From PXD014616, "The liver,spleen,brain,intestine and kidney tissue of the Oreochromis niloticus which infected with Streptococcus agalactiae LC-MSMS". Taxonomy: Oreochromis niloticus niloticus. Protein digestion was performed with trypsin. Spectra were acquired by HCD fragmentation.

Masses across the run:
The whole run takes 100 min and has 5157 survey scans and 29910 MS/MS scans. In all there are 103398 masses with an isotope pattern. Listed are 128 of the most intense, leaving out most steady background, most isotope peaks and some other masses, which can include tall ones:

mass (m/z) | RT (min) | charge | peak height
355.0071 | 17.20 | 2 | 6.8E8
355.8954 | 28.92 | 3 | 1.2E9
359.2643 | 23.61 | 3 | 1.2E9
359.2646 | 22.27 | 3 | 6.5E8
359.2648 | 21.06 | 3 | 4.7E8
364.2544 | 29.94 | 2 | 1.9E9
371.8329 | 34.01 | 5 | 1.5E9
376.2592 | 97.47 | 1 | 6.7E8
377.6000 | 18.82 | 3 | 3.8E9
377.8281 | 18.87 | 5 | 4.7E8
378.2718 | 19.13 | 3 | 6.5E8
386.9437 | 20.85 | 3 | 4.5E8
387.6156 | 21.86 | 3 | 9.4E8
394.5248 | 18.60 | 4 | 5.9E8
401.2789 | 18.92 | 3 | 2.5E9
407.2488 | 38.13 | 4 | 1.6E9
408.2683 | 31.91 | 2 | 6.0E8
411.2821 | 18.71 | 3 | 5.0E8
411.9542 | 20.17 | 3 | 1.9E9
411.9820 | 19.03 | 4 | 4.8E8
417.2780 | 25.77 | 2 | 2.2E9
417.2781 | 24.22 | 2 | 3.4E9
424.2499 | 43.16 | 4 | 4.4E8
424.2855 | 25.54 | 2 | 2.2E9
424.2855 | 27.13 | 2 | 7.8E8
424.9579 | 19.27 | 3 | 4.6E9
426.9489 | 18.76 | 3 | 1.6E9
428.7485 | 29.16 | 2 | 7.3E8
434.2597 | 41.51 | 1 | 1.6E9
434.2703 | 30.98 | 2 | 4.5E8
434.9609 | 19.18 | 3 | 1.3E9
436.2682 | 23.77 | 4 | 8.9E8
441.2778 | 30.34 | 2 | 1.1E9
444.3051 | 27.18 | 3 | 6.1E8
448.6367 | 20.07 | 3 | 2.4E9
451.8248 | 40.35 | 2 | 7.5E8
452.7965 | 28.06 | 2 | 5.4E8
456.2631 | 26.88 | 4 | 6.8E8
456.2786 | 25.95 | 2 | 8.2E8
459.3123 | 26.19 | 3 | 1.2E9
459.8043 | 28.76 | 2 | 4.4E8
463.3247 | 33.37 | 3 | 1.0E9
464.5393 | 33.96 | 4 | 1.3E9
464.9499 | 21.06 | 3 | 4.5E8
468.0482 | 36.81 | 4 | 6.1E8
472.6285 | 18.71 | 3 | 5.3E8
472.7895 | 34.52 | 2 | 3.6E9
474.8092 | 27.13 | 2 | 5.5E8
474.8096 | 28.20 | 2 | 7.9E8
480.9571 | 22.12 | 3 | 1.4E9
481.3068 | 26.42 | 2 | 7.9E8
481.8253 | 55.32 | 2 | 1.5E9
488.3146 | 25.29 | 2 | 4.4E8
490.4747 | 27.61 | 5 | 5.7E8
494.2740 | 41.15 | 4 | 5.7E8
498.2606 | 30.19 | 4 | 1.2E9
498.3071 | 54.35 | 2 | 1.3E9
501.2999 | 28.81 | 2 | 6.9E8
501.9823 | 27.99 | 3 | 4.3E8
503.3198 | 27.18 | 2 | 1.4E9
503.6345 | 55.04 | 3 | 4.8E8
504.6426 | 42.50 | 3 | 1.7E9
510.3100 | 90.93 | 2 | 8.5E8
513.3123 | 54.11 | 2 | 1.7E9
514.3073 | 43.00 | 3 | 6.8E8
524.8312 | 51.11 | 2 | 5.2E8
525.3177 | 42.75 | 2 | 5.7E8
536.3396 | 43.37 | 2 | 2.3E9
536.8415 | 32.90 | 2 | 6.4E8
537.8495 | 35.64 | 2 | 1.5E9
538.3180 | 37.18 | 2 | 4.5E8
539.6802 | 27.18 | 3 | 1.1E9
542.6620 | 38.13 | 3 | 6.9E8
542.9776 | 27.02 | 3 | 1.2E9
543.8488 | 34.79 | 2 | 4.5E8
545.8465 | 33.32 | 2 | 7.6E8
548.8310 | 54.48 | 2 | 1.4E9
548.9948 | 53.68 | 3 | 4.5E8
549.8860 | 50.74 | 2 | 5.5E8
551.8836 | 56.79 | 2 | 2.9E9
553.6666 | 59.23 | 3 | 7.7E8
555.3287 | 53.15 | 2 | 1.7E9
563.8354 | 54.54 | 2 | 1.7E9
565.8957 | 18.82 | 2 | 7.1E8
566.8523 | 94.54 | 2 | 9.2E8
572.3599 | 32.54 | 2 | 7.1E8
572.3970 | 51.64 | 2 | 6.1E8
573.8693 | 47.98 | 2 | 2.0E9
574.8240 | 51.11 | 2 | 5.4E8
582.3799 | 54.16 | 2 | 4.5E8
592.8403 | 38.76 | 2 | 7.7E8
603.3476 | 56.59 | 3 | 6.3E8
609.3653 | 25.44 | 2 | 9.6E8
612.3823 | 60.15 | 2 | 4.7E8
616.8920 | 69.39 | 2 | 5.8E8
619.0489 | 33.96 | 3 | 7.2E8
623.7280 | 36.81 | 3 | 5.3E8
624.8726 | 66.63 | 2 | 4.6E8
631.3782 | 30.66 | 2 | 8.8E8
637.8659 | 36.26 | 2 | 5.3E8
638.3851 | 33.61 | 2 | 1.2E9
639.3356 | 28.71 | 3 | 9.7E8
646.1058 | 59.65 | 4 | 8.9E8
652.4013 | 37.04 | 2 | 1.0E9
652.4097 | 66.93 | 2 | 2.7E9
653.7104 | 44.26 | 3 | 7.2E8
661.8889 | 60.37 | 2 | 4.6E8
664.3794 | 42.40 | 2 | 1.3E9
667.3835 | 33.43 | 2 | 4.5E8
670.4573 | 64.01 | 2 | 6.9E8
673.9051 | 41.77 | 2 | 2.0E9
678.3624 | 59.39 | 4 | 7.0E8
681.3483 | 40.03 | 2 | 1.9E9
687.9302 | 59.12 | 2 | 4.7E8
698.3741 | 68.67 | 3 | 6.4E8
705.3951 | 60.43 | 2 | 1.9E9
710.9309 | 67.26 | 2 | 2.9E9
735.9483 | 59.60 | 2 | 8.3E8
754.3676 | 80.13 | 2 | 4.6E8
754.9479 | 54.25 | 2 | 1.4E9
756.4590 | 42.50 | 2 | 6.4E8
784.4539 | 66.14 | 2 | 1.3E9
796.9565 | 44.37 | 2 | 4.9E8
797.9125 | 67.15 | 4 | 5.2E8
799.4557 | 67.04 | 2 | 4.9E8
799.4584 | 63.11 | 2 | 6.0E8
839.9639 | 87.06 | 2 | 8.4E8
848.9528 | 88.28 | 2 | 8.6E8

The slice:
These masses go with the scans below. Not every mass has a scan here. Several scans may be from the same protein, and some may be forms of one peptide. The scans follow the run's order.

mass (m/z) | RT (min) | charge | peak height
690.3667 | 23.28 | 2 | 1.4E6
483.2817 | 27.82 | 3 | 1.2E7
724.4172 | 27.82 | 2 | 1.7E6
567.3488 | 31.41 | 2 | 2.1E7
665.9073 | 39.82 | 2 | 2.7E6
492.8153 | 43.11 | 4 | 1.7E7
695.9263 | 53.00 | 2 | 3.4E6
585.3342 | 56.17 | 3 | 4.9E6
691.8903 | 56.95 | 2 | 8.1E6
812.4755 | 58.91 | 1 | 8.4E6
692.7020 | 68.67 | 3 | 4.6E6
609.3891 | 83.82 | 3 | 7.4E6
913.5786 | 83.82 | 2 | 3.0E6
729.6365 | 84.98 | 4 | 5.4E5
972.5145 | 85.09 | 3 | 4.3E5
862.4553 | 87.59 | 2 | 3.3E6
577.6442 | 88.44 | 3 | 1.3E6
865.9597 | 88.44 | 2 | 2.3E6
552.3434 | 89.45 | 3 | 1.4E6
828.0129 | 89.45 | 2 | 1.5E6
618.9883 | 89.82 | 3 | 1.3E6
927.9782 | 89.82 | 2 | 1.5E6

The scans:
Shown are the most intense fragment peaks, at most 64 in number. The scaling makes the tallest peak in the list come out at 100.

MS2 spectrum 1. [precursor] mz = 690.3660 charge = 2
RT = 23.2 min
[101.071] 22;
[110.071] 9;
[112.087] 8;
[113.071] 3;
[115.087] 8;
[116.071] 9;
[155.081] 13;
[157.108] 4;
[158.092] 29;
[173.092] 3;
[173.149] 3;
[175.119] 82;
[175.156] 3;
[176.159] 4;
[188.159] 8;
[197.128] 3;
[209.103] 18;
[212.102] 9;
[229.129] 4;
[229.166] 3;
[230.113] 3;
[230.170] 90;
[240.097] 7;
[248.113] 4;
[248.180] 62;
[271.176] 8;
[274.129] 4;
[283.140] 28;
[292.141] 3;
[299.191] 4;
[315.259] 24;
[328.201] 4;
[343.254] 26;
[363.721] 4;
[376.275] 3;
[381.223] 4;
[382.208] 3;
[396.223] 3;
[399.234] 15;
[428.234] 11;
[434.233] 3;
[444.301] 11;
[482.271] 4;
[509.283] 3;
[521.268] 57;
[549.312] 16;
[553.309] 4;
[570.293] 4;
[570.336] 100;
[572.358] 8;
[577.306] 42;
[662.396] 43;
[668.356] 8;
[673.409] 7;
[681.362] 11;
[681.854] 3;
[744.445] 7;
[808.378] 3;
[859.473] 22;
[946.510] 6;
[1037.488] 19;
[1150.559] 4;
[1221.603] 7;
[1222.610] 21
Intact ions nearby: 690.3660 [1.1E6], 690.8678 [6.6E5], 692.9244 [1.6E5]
Best candidate: (tmt)-LTQTADSSTAR (confident)
From: von Willebrand factor A domain-containing protein 1 (vwa1, I3JS78)
Assignments:
101.071  Q immonium
112.087  R-NH3 immonium
157.108  y1-H2O
158.092  y1-NH3
175.119  y1
229.129  y2-NH3
230.170  tag ion
315.259  a1
343.254  b1
434.233  y4
444.301  b2
521.268  y5
572.358  b3
673.409  b4
681.362  parent-H2O++
681.854  parent-NH3++
744.445  b5
808.378  y8
859.473  b6
946.510  b7
1037.488  y10

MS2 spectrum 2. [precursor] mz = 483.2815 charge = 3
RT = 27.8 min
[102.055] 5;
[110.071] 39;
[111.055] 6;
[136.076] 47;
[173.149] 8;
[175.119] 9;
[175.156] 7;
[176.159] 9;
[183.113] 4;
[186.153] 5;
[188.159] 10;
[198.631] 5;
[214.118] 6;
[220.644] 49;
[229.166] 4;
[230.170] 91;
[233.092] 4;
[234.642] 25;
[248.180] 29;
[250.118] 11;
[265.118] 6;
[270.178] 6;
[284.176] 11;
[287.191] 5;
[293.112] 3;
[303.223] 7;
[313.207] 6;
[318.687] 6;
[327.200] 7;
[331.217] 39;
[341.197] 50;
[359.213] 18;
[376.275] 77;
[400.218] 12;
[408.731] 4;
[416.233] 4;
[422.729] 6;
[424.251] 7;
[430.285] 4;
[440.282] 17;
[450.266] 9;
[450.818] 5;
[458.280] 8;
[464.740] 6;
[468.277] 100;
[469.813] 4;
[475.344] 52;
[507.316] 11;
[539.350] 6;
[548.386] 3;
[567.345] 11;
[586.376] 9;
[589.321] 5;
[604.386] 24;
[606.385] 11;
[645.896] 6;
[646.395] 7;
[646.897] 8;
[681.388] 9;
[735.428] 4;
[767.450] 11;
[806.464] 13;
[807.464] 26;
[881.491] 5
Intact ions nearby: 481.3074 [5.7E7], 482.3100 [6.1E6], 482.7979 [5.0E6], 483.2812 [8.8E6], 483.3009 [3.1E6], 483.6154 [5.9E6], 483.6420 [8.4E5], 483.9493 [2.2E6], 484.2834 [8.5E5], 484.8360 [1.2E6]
Best candidate: (tmt)-THVNYEVK(tmt) (confident)
From: Trifunctional enzyme subunit alpha, mitochondrial (HADHA, A0A669EGE5)
Assignments:
102.055  E immonium
110.071  H immonium
136.076  Y immonium
214.118  int. VN
230.170  tag ion
234.642  b2++
265.118  int. YE-CO
284.176  b3++
293.112  int. YE
303.223  a1
331.217  b1
341.197  b4++
376.275  y1
422.729  b5++
440.282  a2
450.266  b2-H2O
468.277  b2
475.344  y2
539.350  a3
567.345  b3
586.376  y3-H2O
604.386  y3
681.388  b4
767.450  y4
881.491  y5

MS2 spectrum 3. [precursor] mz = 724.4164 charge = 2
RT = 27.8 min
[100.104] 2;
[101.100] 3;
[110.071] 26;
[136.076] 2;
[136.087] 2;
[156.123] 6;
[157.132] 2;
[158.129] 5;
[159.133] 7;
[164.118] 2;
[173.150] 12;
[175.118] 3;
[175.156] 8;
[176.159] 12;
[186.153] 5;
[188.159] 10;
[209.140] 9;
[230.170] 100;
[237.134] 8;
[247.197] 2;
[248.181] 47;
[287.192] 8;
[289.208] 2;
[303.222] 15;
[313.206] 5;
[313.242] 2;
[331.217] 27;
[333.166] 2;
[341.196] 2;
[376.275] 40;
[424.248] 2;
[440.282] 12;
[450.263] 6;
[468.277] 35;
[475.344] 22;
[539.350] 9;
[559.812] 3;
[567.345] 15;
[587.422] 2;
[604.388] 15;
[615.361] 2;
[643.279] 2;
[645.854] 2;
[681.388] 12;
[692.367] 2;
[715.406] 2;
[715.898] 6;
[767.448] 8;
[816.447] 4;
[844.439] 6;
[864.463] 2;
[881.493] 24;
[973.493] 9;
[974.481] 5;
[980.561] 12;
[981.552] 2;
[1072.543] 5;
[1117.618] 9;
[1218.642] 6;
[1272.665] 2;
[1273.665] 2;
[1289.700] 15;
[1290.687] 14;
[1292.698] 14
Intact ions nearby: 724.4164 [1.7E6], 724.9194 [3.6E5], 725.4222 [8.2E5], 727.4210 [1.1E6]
The same neutral mass as scan 2, in a different charge state and at about the same time. Shared peaks include scan 2's b3, b4, b4++, y1, y2, y3, y4 and y5.
Best candidate: (tmt)-THVNYEVK(tmt) (confident)
From: Trifunctional enzyme subunit alpha, mitochondrial (HADHA, A0A669EGE5)
Assignments:
110.071  H immonium
136.076  Y immonium
209.140  int. HV-CO
230.170  tag ion
237.134  int. HV
303.222  a1
331.217  b1
341.196  b4++
376.275  y1
440.282  a2
450.263  b2-H2O
468.277  b2
475.344  y2
539.350  a3
567.345  b3
604.388  y3
681.388  b4
715.406  parent-H2O++
715.898  parent-NH3++
767.448  y4
864.463  y5-NH3
881.493  y5
973.493  b6
980.561  y6
1117.618  y7

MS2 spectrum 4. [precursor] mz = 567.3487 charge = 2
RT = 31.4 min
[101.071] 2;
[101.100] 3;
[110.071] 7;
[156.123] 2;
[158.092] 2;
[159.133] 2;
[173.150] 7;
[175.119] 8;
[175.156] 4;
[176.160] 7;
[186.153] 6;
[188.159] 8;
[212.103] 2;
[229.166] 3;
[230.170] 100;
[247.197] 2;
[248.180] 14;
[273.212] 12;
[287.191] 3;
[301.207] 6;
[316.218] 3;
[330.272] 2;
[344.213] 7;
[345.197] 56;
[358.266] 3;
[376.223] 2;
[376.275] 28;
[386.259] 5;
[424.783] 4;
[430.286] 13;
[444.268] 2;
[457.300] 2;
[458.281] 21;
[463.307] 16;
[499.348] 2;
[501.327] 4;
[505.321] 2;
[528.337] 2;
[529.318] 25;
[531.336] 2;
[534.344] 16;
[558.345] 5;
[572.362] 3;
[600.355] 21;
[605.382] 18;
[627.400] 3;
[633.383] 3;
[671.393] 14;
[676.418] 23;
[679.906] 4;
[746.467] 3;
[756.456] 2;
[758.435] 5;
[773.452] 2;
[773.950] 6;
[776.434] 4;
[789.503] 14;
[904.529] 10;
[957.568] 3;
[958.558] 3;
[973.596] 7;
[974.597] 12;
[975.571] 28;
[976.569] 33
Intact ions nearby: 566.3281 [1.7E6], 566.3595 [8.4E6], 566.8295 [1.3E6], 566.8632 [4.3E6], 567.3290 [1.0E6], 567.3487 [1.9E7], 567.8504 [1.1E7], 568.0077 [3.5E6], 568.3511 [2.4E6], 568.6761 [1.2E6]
Best candidate: (tmt)-DIAAASK(tmt) (confident)
From: Trifunctional enzyme subunit alpha, mitochondrial (HADHA, A0A669EGE5)
Assignments:
230.170  tag ion
345.197  b1
358.266  y1-H2O
376.275  y1
430.286  a2
458.281  b2
463.307  y2
501.327  a3
529.318  b3
534.344  y3
558.345  parent-H2O++
572.362  a4
600.355  b4
605.382  y4
671.393  b5
676.418  y5
789.503  y6

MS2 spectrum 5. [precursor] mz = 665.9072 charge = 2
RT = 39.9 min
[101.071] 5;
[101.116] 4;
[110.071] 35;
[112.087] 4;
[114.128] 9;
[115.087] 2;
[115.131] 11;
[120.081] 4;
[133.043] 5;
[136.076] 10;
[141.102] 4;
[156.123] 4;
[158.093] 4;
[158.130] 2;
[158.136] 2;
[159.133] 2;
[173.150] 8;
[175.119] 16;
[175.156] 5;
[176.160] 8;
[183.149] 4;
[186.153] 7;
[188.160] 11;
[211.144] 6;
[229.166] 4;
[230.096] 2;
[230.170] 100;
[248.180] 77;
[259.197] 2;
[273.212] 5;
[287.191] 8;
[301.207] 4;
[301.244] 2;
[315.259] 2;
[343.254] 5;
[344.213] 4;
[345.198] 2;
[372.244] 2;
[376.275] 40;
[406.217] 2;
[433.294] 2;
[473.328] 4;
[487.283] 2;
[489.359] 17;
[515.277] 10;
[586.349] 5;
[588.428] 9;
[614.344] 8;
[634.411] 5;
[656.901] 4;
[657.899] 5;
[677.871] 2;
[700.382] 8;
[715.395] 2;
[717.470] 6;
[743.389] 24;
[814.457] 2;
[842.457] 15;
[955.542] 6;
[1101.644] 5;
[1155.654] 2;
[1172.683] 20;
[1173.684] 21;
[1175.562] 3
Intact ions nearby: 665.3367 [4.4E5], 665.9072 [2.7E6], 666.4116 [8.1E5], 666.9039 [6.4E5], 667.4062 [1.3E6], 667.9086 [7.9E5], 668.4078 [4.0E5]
Best candidate: (tmt)-GGGNVEVLK(tmt) (confident)
From: Trifunctional enzyme subunit alpha, mitochondrial (HADHA, A0A669EGE5)
Assignments:
230.170  tag ion
259.197  a1
287.191  b1
344.213  b2
376.275  y1
487.283  a4
489.359  y2
515.277  b4
586.349  a5
588.428  y3
614.344  b5
656.901  parent-H2O++
715.395  a6
717.470  y4
743.389  b6
814.457  a7
842.457  b7
955.542  b8

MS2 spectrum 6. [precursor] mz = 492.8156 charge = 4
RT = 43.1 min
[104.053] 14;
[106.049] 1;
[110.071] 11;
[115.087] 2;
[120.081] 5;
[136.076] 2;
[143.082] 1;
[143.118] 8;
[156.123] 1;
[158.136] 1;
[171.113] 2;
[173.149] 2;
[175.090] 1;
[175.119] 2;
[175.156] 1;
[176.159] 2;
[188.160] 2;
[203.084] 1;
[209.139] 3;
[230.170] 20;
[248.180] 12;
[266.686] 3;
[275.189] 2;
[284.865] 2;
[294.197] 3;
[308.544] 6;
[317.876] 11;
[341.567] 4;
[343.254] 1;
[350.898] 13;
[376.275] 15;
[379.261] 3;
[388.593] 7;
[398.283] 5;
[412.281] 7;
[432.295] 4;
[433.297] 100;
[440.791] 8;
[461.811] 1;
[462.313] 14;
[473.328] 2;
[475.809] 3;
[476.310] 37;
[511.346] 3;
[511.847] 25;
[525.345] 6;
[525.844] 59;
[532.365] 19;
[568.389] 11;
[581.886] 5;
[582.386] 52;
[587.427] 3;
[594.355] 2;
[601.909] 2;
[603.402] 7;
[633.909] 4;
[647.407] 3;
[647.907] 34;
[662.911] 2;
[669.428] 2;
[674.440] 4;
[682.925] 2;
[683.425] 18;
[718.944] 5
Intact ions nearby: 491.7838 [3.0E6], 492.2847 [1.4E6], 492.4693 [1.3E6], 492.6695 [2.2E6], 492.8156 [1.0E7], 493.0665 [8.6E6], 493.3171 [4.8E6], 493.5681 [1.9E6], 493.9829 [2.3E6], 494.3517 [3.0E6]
Best candidate: (tmt)-K(tmt)HRAVIMAAVGK(tmt) (leaning)
Assignments:
104.053  M immonium
110.071  H immonium
115.087  int. AA-CO
143.082  int. AA
143.118  int. AV-CO
171.113  int. AV
175.090  int. MA-CO
203.084  int. MA
230.170  tag ion
266.686  y3++
294.197  b3+++
317.876  b4+++
350.898  b5+++
376.275  y1
388.593  b6+++
433.297  y2
440.791  b3++
476.310  b4++
525.844  b5++
532.365  y3
582.386  b6++
587.427  b1
603.402  y4
647.907  b7++
674.440  y5
683.425  b8++
718.944  b9++

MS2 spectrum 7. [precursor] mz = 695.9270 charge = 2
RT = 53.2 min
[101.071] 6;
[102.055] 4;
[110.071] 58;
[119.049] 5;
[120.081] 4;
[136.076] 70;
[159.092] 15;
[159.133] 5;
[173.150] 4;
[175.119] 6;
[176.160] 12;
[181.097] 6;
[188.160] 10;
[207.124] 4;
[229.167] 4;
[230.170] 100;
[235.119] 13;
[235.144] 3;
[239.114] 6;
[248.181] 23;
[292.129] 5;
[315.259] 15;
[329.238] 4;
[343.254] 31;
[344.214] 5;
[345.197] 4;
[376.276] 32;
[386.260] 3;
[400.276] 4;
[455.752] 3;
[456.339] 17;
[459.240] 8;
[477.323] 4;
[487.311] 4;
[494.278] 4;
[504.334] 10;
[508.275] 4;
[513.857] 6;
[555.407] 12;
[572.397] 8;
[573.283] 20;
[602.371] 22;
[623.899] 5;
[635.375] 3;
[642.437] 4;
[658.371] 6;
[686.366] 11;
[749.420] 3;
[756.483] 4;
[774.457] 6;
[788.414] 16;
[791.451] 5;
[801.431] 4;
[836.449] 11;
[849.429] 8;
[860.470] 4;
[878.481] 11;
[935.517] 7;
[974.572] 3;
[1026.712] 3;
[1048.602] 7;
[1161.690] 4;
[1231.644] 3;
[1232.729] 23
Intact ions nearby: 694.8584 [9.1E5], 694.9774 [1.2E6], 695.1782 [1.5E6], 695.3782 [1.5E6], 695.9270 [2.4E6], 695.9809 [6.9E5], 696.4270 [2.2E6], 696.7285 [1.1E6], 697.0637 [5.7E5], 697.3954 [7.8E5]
Best candidate: (tmt)-LLVSNMQK(tmt) (confident)
From: Anterior gradient 2 (AGR2, I3KG27)
Assignments:
101.071  Q immonium
230.170  tag ion
315.259  a1
343.254  b1
376.276  y1
456.339  b2
487.311  y2-NH3
504.334  y2
555.407  b3
635.375  y3
642.437  b4
749.420  y4
756.483  b5
836.449  y5
935.517  y6
1048.602  y7

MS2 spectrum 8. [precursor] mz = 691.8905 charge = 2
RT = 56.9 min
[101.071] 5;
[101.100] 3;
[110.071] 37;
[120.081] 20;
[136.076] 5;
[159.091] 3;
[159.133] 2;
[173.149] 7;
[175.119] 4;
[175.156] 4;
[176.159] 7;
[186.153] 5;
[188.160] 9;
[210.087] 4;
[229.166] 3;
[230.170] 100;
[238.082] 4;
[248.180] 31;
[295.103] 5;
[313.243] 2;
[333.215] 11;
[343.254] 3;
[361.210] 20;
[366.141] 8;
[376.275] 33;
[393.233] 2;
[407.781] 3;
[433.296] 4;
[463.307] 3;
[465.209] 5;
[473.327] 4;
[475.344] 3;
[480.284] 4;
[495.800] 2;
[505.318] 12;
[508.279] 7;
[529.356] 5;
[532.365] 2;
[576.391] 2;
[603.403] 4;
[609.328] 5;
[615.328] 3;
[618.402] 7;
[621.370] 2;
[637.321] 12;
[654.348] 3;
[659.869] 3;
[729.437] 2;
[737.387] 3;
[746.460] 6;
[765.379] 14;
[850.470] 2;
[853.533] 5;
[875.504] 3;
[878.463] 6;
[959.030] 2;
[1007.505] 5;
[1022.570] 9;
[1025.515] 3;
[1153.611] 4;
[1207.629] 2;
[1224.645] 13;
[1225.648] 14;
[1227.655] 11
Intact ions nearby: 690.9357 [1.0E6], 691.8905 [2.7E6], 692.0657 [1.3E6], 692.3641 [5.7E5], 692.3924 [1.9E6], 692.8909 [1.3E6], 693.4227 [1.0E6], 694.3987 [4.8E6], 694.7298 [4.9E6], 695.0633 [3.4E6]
Best candidate: (tmt)-MFEQIEK(tmt) (confident)
From: Trifunctional enzyme subunit alpha, mitochondrial (HADHA, A0A669EGE5)
Assignments:
101.071  Q immonium
120.081  F immonium
230.170  tag ion
333.215  a1
361.210  b1
376.275  y1
480.284  a2
505.318  y2
508.279  b2
609.328  a3
618.402  y3
637.321  b3
729.437  y4-NH3
737.387  a4
746.460  y4
765.379  b4
850.470  a5
875.504  y5
878.463  b5
1007.505  b6
1022.570  y6

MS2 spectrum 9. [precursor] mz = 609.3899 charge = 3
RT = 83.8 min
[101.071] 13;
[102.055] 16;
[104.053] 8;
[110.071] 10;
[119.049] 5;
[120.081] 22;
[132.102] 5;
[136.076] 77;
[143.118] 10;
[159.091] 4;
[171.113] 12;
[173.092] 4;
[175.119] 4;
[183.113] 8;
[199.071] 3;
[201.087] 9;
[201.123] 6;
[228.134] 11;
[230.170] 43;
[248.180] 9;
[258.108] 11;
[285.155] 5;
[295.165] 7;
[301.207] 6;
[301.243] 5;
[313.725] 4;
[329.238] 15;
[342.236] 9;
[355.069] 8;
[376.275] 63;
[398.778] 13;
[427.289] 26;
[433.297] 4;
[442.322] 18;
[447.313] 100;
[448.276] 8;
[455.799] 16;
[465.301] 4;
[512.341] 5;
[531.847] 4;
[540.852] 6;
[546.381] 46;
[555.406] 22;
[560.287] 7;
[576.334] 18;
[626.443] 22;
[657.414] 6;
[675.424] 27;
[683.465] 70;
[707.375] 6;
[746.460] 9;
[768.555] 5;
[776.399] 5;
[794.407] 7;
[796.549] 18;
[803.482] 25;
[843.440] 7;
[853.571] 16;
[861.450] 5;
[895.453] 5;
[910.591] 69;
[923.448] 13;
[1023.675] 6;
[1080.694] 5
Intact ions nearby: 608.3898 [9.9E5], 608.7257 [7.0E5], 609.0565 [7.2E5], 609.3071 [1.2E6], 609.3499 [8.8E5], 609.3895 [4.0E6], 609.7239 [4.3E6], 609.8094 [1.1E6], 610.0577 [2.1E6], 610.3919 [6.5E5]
Best candidate: (tmt)-VLLAGLGGLGAEVAK(tmt) (confident)
From: SUMO-activating enzyme subunit 1 (SAE1, A0A669EHA3)
Assignments:
102.055  E immonium
143.118  int. GL-CO
171.113  int. GL
173.092  int. AE-CO
201.087  int. AE
228.134  int. GLG
230.170  tag ion
258.108  int. GAE
285.155  int. GLGG
301.243  a1
329.238  b1
376.275  y1
442.322  b2
447.313  y2
546.381  y3
555.406  b3
626.443  b4
657.414  y4-H2O
675.424  y4
683.465  b5
746.460  y5
768.555  a6
796.549  b6
803.482  y6
853.571  b7
910.591  b8
1023.675  b9
1080.694  b10

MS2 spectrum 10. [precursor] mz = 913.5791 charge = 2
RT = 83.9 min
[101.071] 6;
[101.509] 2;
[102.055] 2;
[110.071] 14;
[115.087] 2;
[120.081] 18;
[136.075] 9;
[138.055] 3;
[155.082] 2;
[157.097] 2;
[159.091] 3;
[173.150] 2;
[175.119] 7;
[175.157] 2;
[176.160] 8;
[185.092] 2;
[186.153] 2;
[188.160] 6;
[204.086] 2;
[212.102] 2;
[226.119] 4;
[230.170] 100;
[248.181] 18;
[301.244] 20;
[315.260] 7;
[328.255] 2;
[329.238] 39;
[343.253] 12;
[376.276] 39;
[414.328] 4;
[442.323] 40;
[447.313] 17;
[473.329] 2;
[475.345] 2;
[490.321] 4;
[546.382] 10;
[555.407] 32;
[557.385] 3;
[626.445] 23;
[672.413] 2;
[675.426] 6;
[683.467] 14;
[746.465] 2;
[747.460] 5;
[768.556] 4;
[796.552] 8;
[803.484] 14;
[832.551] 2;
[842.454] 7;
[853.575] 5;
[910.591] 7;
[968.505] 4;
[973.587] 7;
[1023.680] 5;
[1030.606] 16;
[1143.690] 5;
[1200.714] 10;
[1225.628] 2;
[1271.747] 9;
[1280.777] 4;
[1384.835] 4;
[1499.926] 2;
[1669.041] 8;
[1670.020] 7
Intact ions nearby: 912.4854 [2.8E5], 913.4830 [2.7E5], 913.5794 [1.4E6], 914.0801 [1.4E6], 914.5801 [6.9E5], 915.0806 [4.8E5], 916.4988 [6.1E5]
The same neutral mass as scan 9, in a different charge state and at about the same time. Shared peaks include scan 9's b8, b9, y1, y2, y3, y4, y5 and y6.
Best candidate: (tmt)-VLLAGLGGLGAEVAK(tmt) (confident)
From: SUMO-activating enzyme subunit 1 (SAE1, A0A669EHA3)
Assignments:
102.055  E immonium
230.170  tag ion
301.244  a1
329.238  b1
376.276  y1
414.328  a2
442.323  b2
447.313  y2
546.382  y3
555.407  b3
626.445  b4
675.426  y4
683.467  b5
746.465  y5
768.556  a6
796.552  b6
803.484  y6
853.575  b7
910.591  b8
973.587  y8
1023.680  b9
1030.606  y9
1143.690  y10
1200.714  y11
1271.747  y12
1280.777  b12
1384.835  y13

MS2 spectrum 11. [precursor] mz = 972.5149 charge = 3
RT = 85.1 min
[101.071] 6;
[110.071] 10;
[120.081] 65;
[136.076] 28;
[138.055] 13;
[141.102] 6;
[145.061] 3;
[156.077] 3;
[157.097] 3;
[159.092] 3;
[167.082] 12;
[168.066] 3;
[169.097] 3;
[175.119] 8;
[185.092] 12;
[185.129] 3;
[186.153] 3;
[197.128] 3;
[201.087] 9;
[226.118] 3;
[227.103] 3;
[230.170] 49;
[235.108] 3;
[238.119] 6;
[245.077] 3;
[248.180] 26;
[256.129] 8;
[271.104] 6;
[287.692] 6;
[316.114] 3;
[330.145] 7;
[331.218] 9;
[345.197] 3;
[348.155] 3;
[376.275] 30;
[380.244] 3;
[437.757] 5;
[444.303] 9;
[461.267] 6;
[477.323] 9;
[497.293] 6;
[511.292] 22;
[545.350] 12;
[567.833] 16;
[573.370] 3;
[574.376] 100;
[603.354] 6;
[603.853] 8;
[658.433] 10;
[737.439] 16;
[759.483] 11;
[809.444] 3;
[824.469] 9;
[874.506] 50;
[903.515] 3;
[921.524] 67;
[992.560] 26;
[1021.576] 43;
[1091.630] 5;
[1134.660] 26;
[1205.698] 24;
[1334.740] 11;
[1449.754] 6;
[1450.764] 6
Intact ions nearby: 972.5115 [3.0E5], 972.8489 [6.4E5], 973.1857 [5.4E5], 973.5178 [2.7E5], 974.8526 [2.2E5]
Best candidate: (tmt)-TLTLTDFLAEDSGGSSVAPSYPTK(tmt) (confident)
From: Eukaryotic translation initiation factor 4B (EIF4B, I3KTF0)
Assignments:
120.081  F immonium
136.076  Y immonium
141.102  int. AP-CO
145.061  int. SG
157.097  int. PS-CO
167.082  int. PS-H2O
169.097  int. AP
185.092  int. PS
185.129  int. LA
201.087  int. AE
230.170  tag ion
238.119  int. APS-H2O
245.077  int. ED
256.129  int. APS
287.692  y3++
316.114  int. AED
330.145  int. PSY-H2O
331.218  b1
348.155  int. PSY
376.275  y1
444.303  b2
461.267  y6++
477.323  y2
545.350  b3
574.376  y3
658.433  b4
737.439  y4
759.483  b5
824.469  y5
874.506  b6
903.515  y6-H2O
921.524  y6
992.560  y7
1021.576  b7
1091.630  y8
1134.660  b8
1205.698  b9
1334.740  b10

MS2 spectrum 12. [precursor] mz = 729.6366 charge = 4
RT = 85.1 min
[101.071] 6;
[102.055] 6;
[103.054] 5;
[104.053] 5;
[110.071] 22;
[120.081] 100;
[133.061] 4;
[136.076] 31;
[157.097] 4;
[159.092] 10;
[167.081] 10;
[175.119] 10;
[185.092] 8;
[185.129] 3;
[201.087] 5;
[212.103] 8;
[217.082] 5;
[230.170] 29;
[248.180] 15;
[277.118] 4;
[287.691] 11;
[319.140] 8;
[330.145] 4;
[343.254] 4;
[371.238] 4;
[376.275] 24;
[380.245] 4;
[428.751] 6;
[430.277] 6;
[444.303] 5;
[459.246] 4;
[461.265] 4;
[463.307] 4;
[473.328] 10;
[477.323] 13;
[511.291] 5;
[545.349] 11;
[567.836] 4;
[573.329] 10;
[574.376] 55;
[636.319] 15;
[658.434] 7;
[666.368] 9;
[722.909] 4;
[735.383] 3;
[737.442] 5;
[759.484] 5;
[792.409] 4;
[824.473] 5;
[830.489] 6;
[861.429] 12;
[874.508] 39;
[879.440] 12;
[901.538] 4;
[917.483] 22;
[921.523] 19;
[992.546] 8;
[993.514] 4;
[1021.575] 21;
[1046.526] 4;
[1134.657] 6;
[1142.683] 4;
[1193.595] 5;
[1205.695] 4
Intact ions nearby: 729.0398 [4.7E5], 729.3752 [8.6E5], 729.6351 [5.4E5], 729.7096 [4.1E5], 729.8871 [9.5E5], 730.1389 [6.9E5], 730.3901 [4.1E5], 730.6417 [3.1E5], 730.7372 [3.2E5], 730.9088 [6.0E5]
Same neutral mass as scan 11, at another charge and at about the same time. The peaks in common include scan 11's y1, y2, y3, y3++, y4, y5, y6 and y6++.
Best candidate: (tmt)-TLTLTDFLAEDSGGSSVAPSYPTK(tmt) (confident)
From: Eukaryotic translation initiation factor 4B (EIF4B, I3KTF0)
Assignments:
102.055  E immonium
120.081  F immonium
136.076  Y immonium
157.097  int. PS-CO
167.081  int. PS-H2O
185.092  int. PS
185.129  int. LA
201.087  int. AE
217.082  int. TD
230.170  tag ion
287.691  y3++
376.275  y1
444.303  b2
461.265  y6++
477.323  y2
545.349  b3
574.376  y3
658.434  b4
737.442  y4
759.484  b5
824.473  y5
874.508  b6
921.523  y6
1021.575  b7
1134.657  b8
1205.695  b9

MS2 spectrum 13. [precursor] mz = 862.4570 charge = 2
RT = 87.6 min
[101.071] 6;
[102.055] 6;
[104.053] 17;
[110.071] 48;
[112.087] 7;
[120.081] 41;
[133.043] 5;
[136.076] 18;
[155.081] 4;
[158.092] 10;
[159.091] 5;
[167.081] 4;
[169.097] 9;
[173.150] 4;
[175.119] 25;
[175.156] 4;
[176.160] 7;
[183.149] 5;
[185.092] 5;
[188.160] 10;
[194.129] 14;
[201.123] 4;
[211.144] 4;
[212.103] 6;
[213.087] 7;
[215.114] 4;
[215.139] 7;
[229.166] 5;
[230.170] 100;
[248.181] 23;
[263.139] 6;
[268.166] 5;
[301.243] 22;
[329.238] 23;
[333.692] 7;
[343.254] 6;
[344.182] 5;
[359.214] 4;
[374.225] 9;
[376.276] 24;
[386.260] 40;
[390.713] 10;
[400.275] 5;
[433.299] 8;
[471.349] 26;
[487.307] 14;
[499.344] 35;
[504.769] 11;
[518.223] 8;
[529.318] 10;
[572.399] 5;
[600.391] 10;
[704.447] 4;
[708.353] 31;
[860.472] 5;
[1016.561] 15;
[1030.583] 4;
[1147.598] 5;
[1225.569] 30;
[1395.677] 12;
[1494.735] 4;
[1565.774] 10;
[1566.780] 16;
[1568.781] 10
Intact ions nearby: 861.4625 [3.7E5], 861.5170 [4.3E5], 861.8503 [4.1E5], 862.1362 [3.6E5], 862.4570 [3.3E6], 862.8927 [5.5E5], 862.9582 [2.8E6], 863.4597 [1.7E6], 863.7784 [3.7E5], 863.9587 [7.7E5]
Best candidate: (tmt)-VGLPSAFDMMLTGR (leaning)
From: Trifunctional enzyme subunit alpha, mitochondrial (HADHA, A0A669EGE5), if the peptide is right
Assignments:
104.053  M immonium
112.087  R-NH3 immonium
120.081  F immonium
158.092  y1-NH3
175.119  y1
215.114  y2-NH3
230.170  tag ion
268.166  int. GLP
301.243  a1
329.238  b1
386.260  b2
471.349  a3
499.344  b3
518.223  int. PSAFD
708.353  y6
1016.561  b8
1147.598  b9
1225.569  y11
1395.677  y13

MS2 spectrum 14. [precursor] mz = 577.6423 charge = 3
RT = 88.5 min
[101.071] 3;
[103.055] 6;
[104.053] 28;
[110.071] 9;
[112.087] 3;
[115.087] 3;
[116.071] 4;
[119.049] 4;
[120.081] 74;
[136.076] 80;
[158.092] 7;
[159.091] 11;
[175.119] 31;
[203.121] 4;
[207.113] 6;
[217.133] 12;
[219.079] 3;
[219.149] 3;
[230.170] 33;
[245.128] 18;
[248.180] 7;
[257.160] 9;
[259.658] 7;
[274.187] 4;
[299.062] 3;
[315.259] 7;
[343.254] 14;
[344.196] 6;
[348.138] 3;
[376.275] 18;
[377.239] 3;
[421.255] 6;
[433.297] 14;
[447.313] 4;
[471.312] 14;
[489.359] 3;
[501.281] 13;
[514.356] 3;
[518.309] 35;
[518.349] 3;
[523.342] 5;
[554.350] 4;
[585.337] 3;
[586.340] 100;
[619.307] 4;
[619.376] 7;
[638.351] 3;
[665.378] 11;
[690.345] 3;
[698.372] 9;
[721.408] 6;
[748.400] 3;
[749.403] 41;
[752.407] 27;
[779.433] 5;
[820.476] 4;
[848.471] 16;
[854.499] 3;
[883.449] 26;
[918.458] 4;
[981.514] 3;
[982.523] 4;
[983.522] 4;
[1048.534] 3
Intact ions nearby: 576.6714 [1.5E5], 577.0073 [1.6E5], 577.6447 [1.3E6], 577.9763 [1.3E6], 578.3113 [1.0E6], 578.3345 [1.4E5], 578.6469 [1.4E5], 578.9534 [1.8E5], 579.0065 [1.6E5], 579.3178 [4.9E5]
Best candidate: (tmt)-IQDYVMSFPFVR (confident)
From: Trifunctional enzyme subunit alpha, mitochondrial (HADHA, A0A669EGE5)
Assignments:
101.071  Q immonium
104.053  M immonium
112.087  R-NH3 immonium
120.081  F immonium
136.076  Y immonium
158.092  y1-NH3
175.119  y1
217.133  int. FP-CO
219.079  int. MS
230.170  tag ion
245.128  int. FP
257.160  y2-NH3
259.658  y4++
274.187  y2
315.259  a1
343.254  b1
344.196  int. PFV
421.255  y3
471.312  b2
501.281  y4-NH3
518.309  y4
586.340  b3
665.378  y5
721.408  a4
749.403  b4
752.407  y6
820.476  a5
848.471  b5
883.449  y7
982.523  y8
983.522  y8 M+1
1048.534  b7-H2O

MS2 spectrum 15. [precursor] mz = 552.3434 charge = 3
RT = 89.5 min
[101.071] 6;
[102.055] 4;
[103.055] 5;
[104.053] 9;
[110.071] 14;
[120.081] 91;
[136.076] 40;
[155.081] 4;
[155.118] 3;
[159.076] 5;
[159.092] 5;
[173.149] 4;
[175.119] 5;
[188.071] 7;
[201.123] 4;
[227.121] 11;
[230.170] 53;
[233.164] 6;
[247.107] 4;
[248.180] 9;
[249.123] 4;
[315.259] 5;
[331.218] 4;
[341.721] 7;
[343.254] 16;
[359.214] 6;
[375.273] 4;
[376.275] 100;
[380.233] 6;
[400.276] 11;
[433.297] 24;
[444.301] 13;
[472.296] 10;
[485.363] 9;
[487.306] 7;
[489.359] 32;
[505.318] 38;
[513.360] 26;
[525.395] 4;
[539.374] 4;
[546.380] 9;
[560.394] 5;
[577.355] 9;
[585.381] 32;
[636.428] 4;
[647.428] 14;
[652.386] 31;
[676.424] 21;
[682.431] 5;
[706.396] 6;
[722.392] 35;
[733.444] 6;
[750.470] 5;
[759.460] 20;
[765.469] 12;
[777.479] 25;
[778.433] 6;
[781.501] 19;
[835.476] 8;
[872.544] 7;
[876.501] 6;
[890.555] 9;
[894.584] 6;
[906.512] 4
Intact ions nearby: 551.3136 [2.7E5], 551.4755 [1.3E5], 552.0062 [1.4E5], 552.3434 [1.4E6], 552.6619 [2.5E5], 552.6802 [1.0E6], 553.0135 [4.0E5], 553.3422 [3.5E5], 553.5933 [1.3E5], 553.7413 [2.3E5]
Best candidate: (tmt)-LGIYTILFEK(tmt) (confident)
From: Mitochondrial 2-oxoglutarate/malate carrier protein (SLC25A11, A0A669EL69)
Assignments:
102.055  E immonium
120.081  F immonium
136.076  Y immonium
230.170  tag ion
315.259  a1
343.254  b1
376.275  y1
400.276  b2
485.363  a3
487.306  y2-H2O
505.318  y2
513.360  b3
652.386  y3
676.424  b4
759.460  b5-H2O
765.469  y4
872.544  b6-H2O
890.555  b6
Likely interfering peptide: (tmt)-ELLPVLISAIK(tmt) (3+, m/z 552.04): b2 472.296, y2 489.359, y3 560.394, b3 585.381, y4 647.428, b4 682.431, b5 781.501, b6 894.584

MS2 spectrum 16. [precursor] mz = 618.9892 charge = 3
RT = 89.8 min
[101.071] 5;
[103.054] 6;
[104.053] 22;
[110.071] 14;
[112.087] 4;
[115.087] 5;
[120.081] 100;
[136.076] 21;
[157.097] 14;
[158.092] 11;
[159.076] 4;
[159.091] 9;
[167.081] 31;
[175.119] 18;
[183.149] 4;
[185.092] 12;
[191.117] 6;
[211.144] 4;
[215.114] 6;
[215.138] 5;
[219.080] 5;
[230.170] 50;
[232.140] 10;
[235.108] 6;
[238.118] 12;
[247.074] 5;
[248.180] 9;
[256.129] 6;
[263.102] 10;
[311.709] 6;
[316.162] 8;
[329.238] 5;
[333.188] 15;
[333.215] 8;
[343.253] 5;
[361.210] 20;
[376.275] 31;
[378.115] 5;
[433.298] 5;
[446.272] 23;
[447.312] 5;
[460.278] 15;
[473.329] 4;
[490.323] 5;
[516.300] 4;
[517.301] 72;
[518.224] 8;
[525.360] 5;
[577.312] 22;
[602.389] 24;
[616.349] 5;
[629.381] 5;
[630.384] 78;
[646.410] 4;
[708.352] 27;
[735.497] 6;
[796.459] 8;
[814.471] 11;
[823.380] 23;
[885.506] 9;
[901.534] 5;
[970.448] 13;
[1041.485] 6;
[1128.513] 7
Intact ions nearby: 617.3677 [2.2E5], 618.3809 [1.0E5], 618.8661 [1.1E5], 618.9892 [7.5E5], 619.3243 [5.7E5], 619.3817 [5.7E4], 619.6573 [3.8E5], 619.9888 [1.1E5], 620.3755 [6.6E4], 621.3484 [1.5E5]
Best candidate: (tmt)-MVGLPSAFDMMLTGR (confident)
From: Trifunctional enzyme subunit alpha, mitochondrial (HADHA, A0A669EGE5)
Assignments:
104.053  M immonium
112.087  R-NH3 immonium
120.081  F immonium
157.097  int. VG
158.092  y1-NH3
159.076  int. SA
167.081  int. PS-H2O
175.119  y1
183.149  int. LP-CO
185.092  int. PS
211.144  int. LP
215.114  y2-NH3
215.138  int. LT
219.080  int. DM-CO
230.170  tag ion
232.140  y2
235.108  int. FD-CO
238.118  int. PSA-H2O
247.074  int. DM
256.129  int. PSA
263.102  int. FD
316.162  y3-NH3
333.188  y3
333.215  a1
361.210  b1
378.115  int. DMM
446.272  y4
460.278  b2
517.301  b3
518.224  int. PSAFD
577.312  y5
602.389  a4
630.384  b4
708.352  y6
796.459  b6-H2O
814.471  b6
823.380  y7
885.506  b7
970.448  y8
1041.485  y9
1128.513  y10

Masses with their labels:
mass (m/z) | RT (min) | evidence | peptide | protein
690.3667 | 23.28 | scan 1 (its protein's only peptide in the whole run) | (tmt)-LTQTADSSTAR | vwa1 (rests on one peptide)
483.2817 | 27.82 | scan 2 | (tmt)-THVNYEVK(tmt) | HADHA
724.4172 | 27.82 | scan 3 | (tmt)-THVNYEVK(tmt) | HADHA
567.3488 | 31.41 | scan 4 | (tmt)-DIAAASK(tmt) | HADHA
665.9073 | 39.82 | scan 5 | (tmt)-GGGNVEVLK(tmt) | HADHA
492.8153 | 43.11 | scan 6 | (tmt)-K(tmt)HRAVIMAAVGK(tmt) (uncertain) | -
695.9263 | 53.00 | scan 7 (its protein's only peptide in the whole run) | (tmt)-LLVSNMQK(tmt) | AGR2 (rests on one peptide)
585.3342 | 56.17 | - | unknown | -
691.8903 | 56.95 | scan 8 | (tmt)-MFEQIEK(tmt) | HADHA
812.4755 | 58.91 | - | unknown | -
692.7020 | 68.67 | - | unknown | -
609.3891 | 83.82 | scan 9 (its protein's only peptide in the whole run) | (tmt)-VLLAGLGGLGAEVAK(tmt) | SAE1 (rests on one peptide)
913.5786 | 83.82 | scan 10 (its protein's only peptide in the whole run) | (tmt)-VLLAGLGGLGAEVAK(tmt) | SAE1 (rests on one peptide)
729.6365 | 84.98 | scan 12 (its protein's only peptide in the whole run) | (tmt)-TLTLTDFLAEDSGGSSVAPSYPTK(tmt) | EIF4B (rests on one peptide)
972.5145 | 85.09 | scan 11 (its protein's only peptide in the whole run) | (tmt)-TLTLTDFLAEDSGGSSVAPSYPTK(tmt) | EIF4B (rests on one peptide)
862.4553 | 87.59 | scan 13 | (tmt)-VGLPSAFDMMLTGR (uncertain) | HADHA, if the peptide is right
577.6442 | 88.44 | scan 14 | (tmt)-IQDYVMSFPFVR | HADHA
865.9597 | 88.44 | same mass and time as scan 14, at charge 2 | (tmt)-IQDYVMSFPFVR | HADHA
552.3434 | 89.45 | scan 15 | (tmt)-LGIYTILFEK(tmt) | SLC25A11
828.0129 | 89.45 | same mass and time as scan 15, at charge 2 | (tmt)-LGIYTILFEK(tmt) | SLC25A11
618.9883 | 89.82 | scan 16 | (tmt)-MVGLPSAFDMMLTGR | HADHA
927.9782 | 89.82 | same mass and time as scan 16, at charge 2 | (tmt)-MVGLPSAFDMMLTGR | HADHA

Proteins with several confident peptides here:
- Scans 2, 3, 4, 5, 8, 14 and 16: 6 peptides of Trifunctional enzyme subunit alpha, mitochondrial (HADHA, A0A669EGE5). These scans cover residues 39-46, 126-132, 191-205, 268-279, 483-489 and 612-620 of its 763 residues. Scan 13 may belong here too.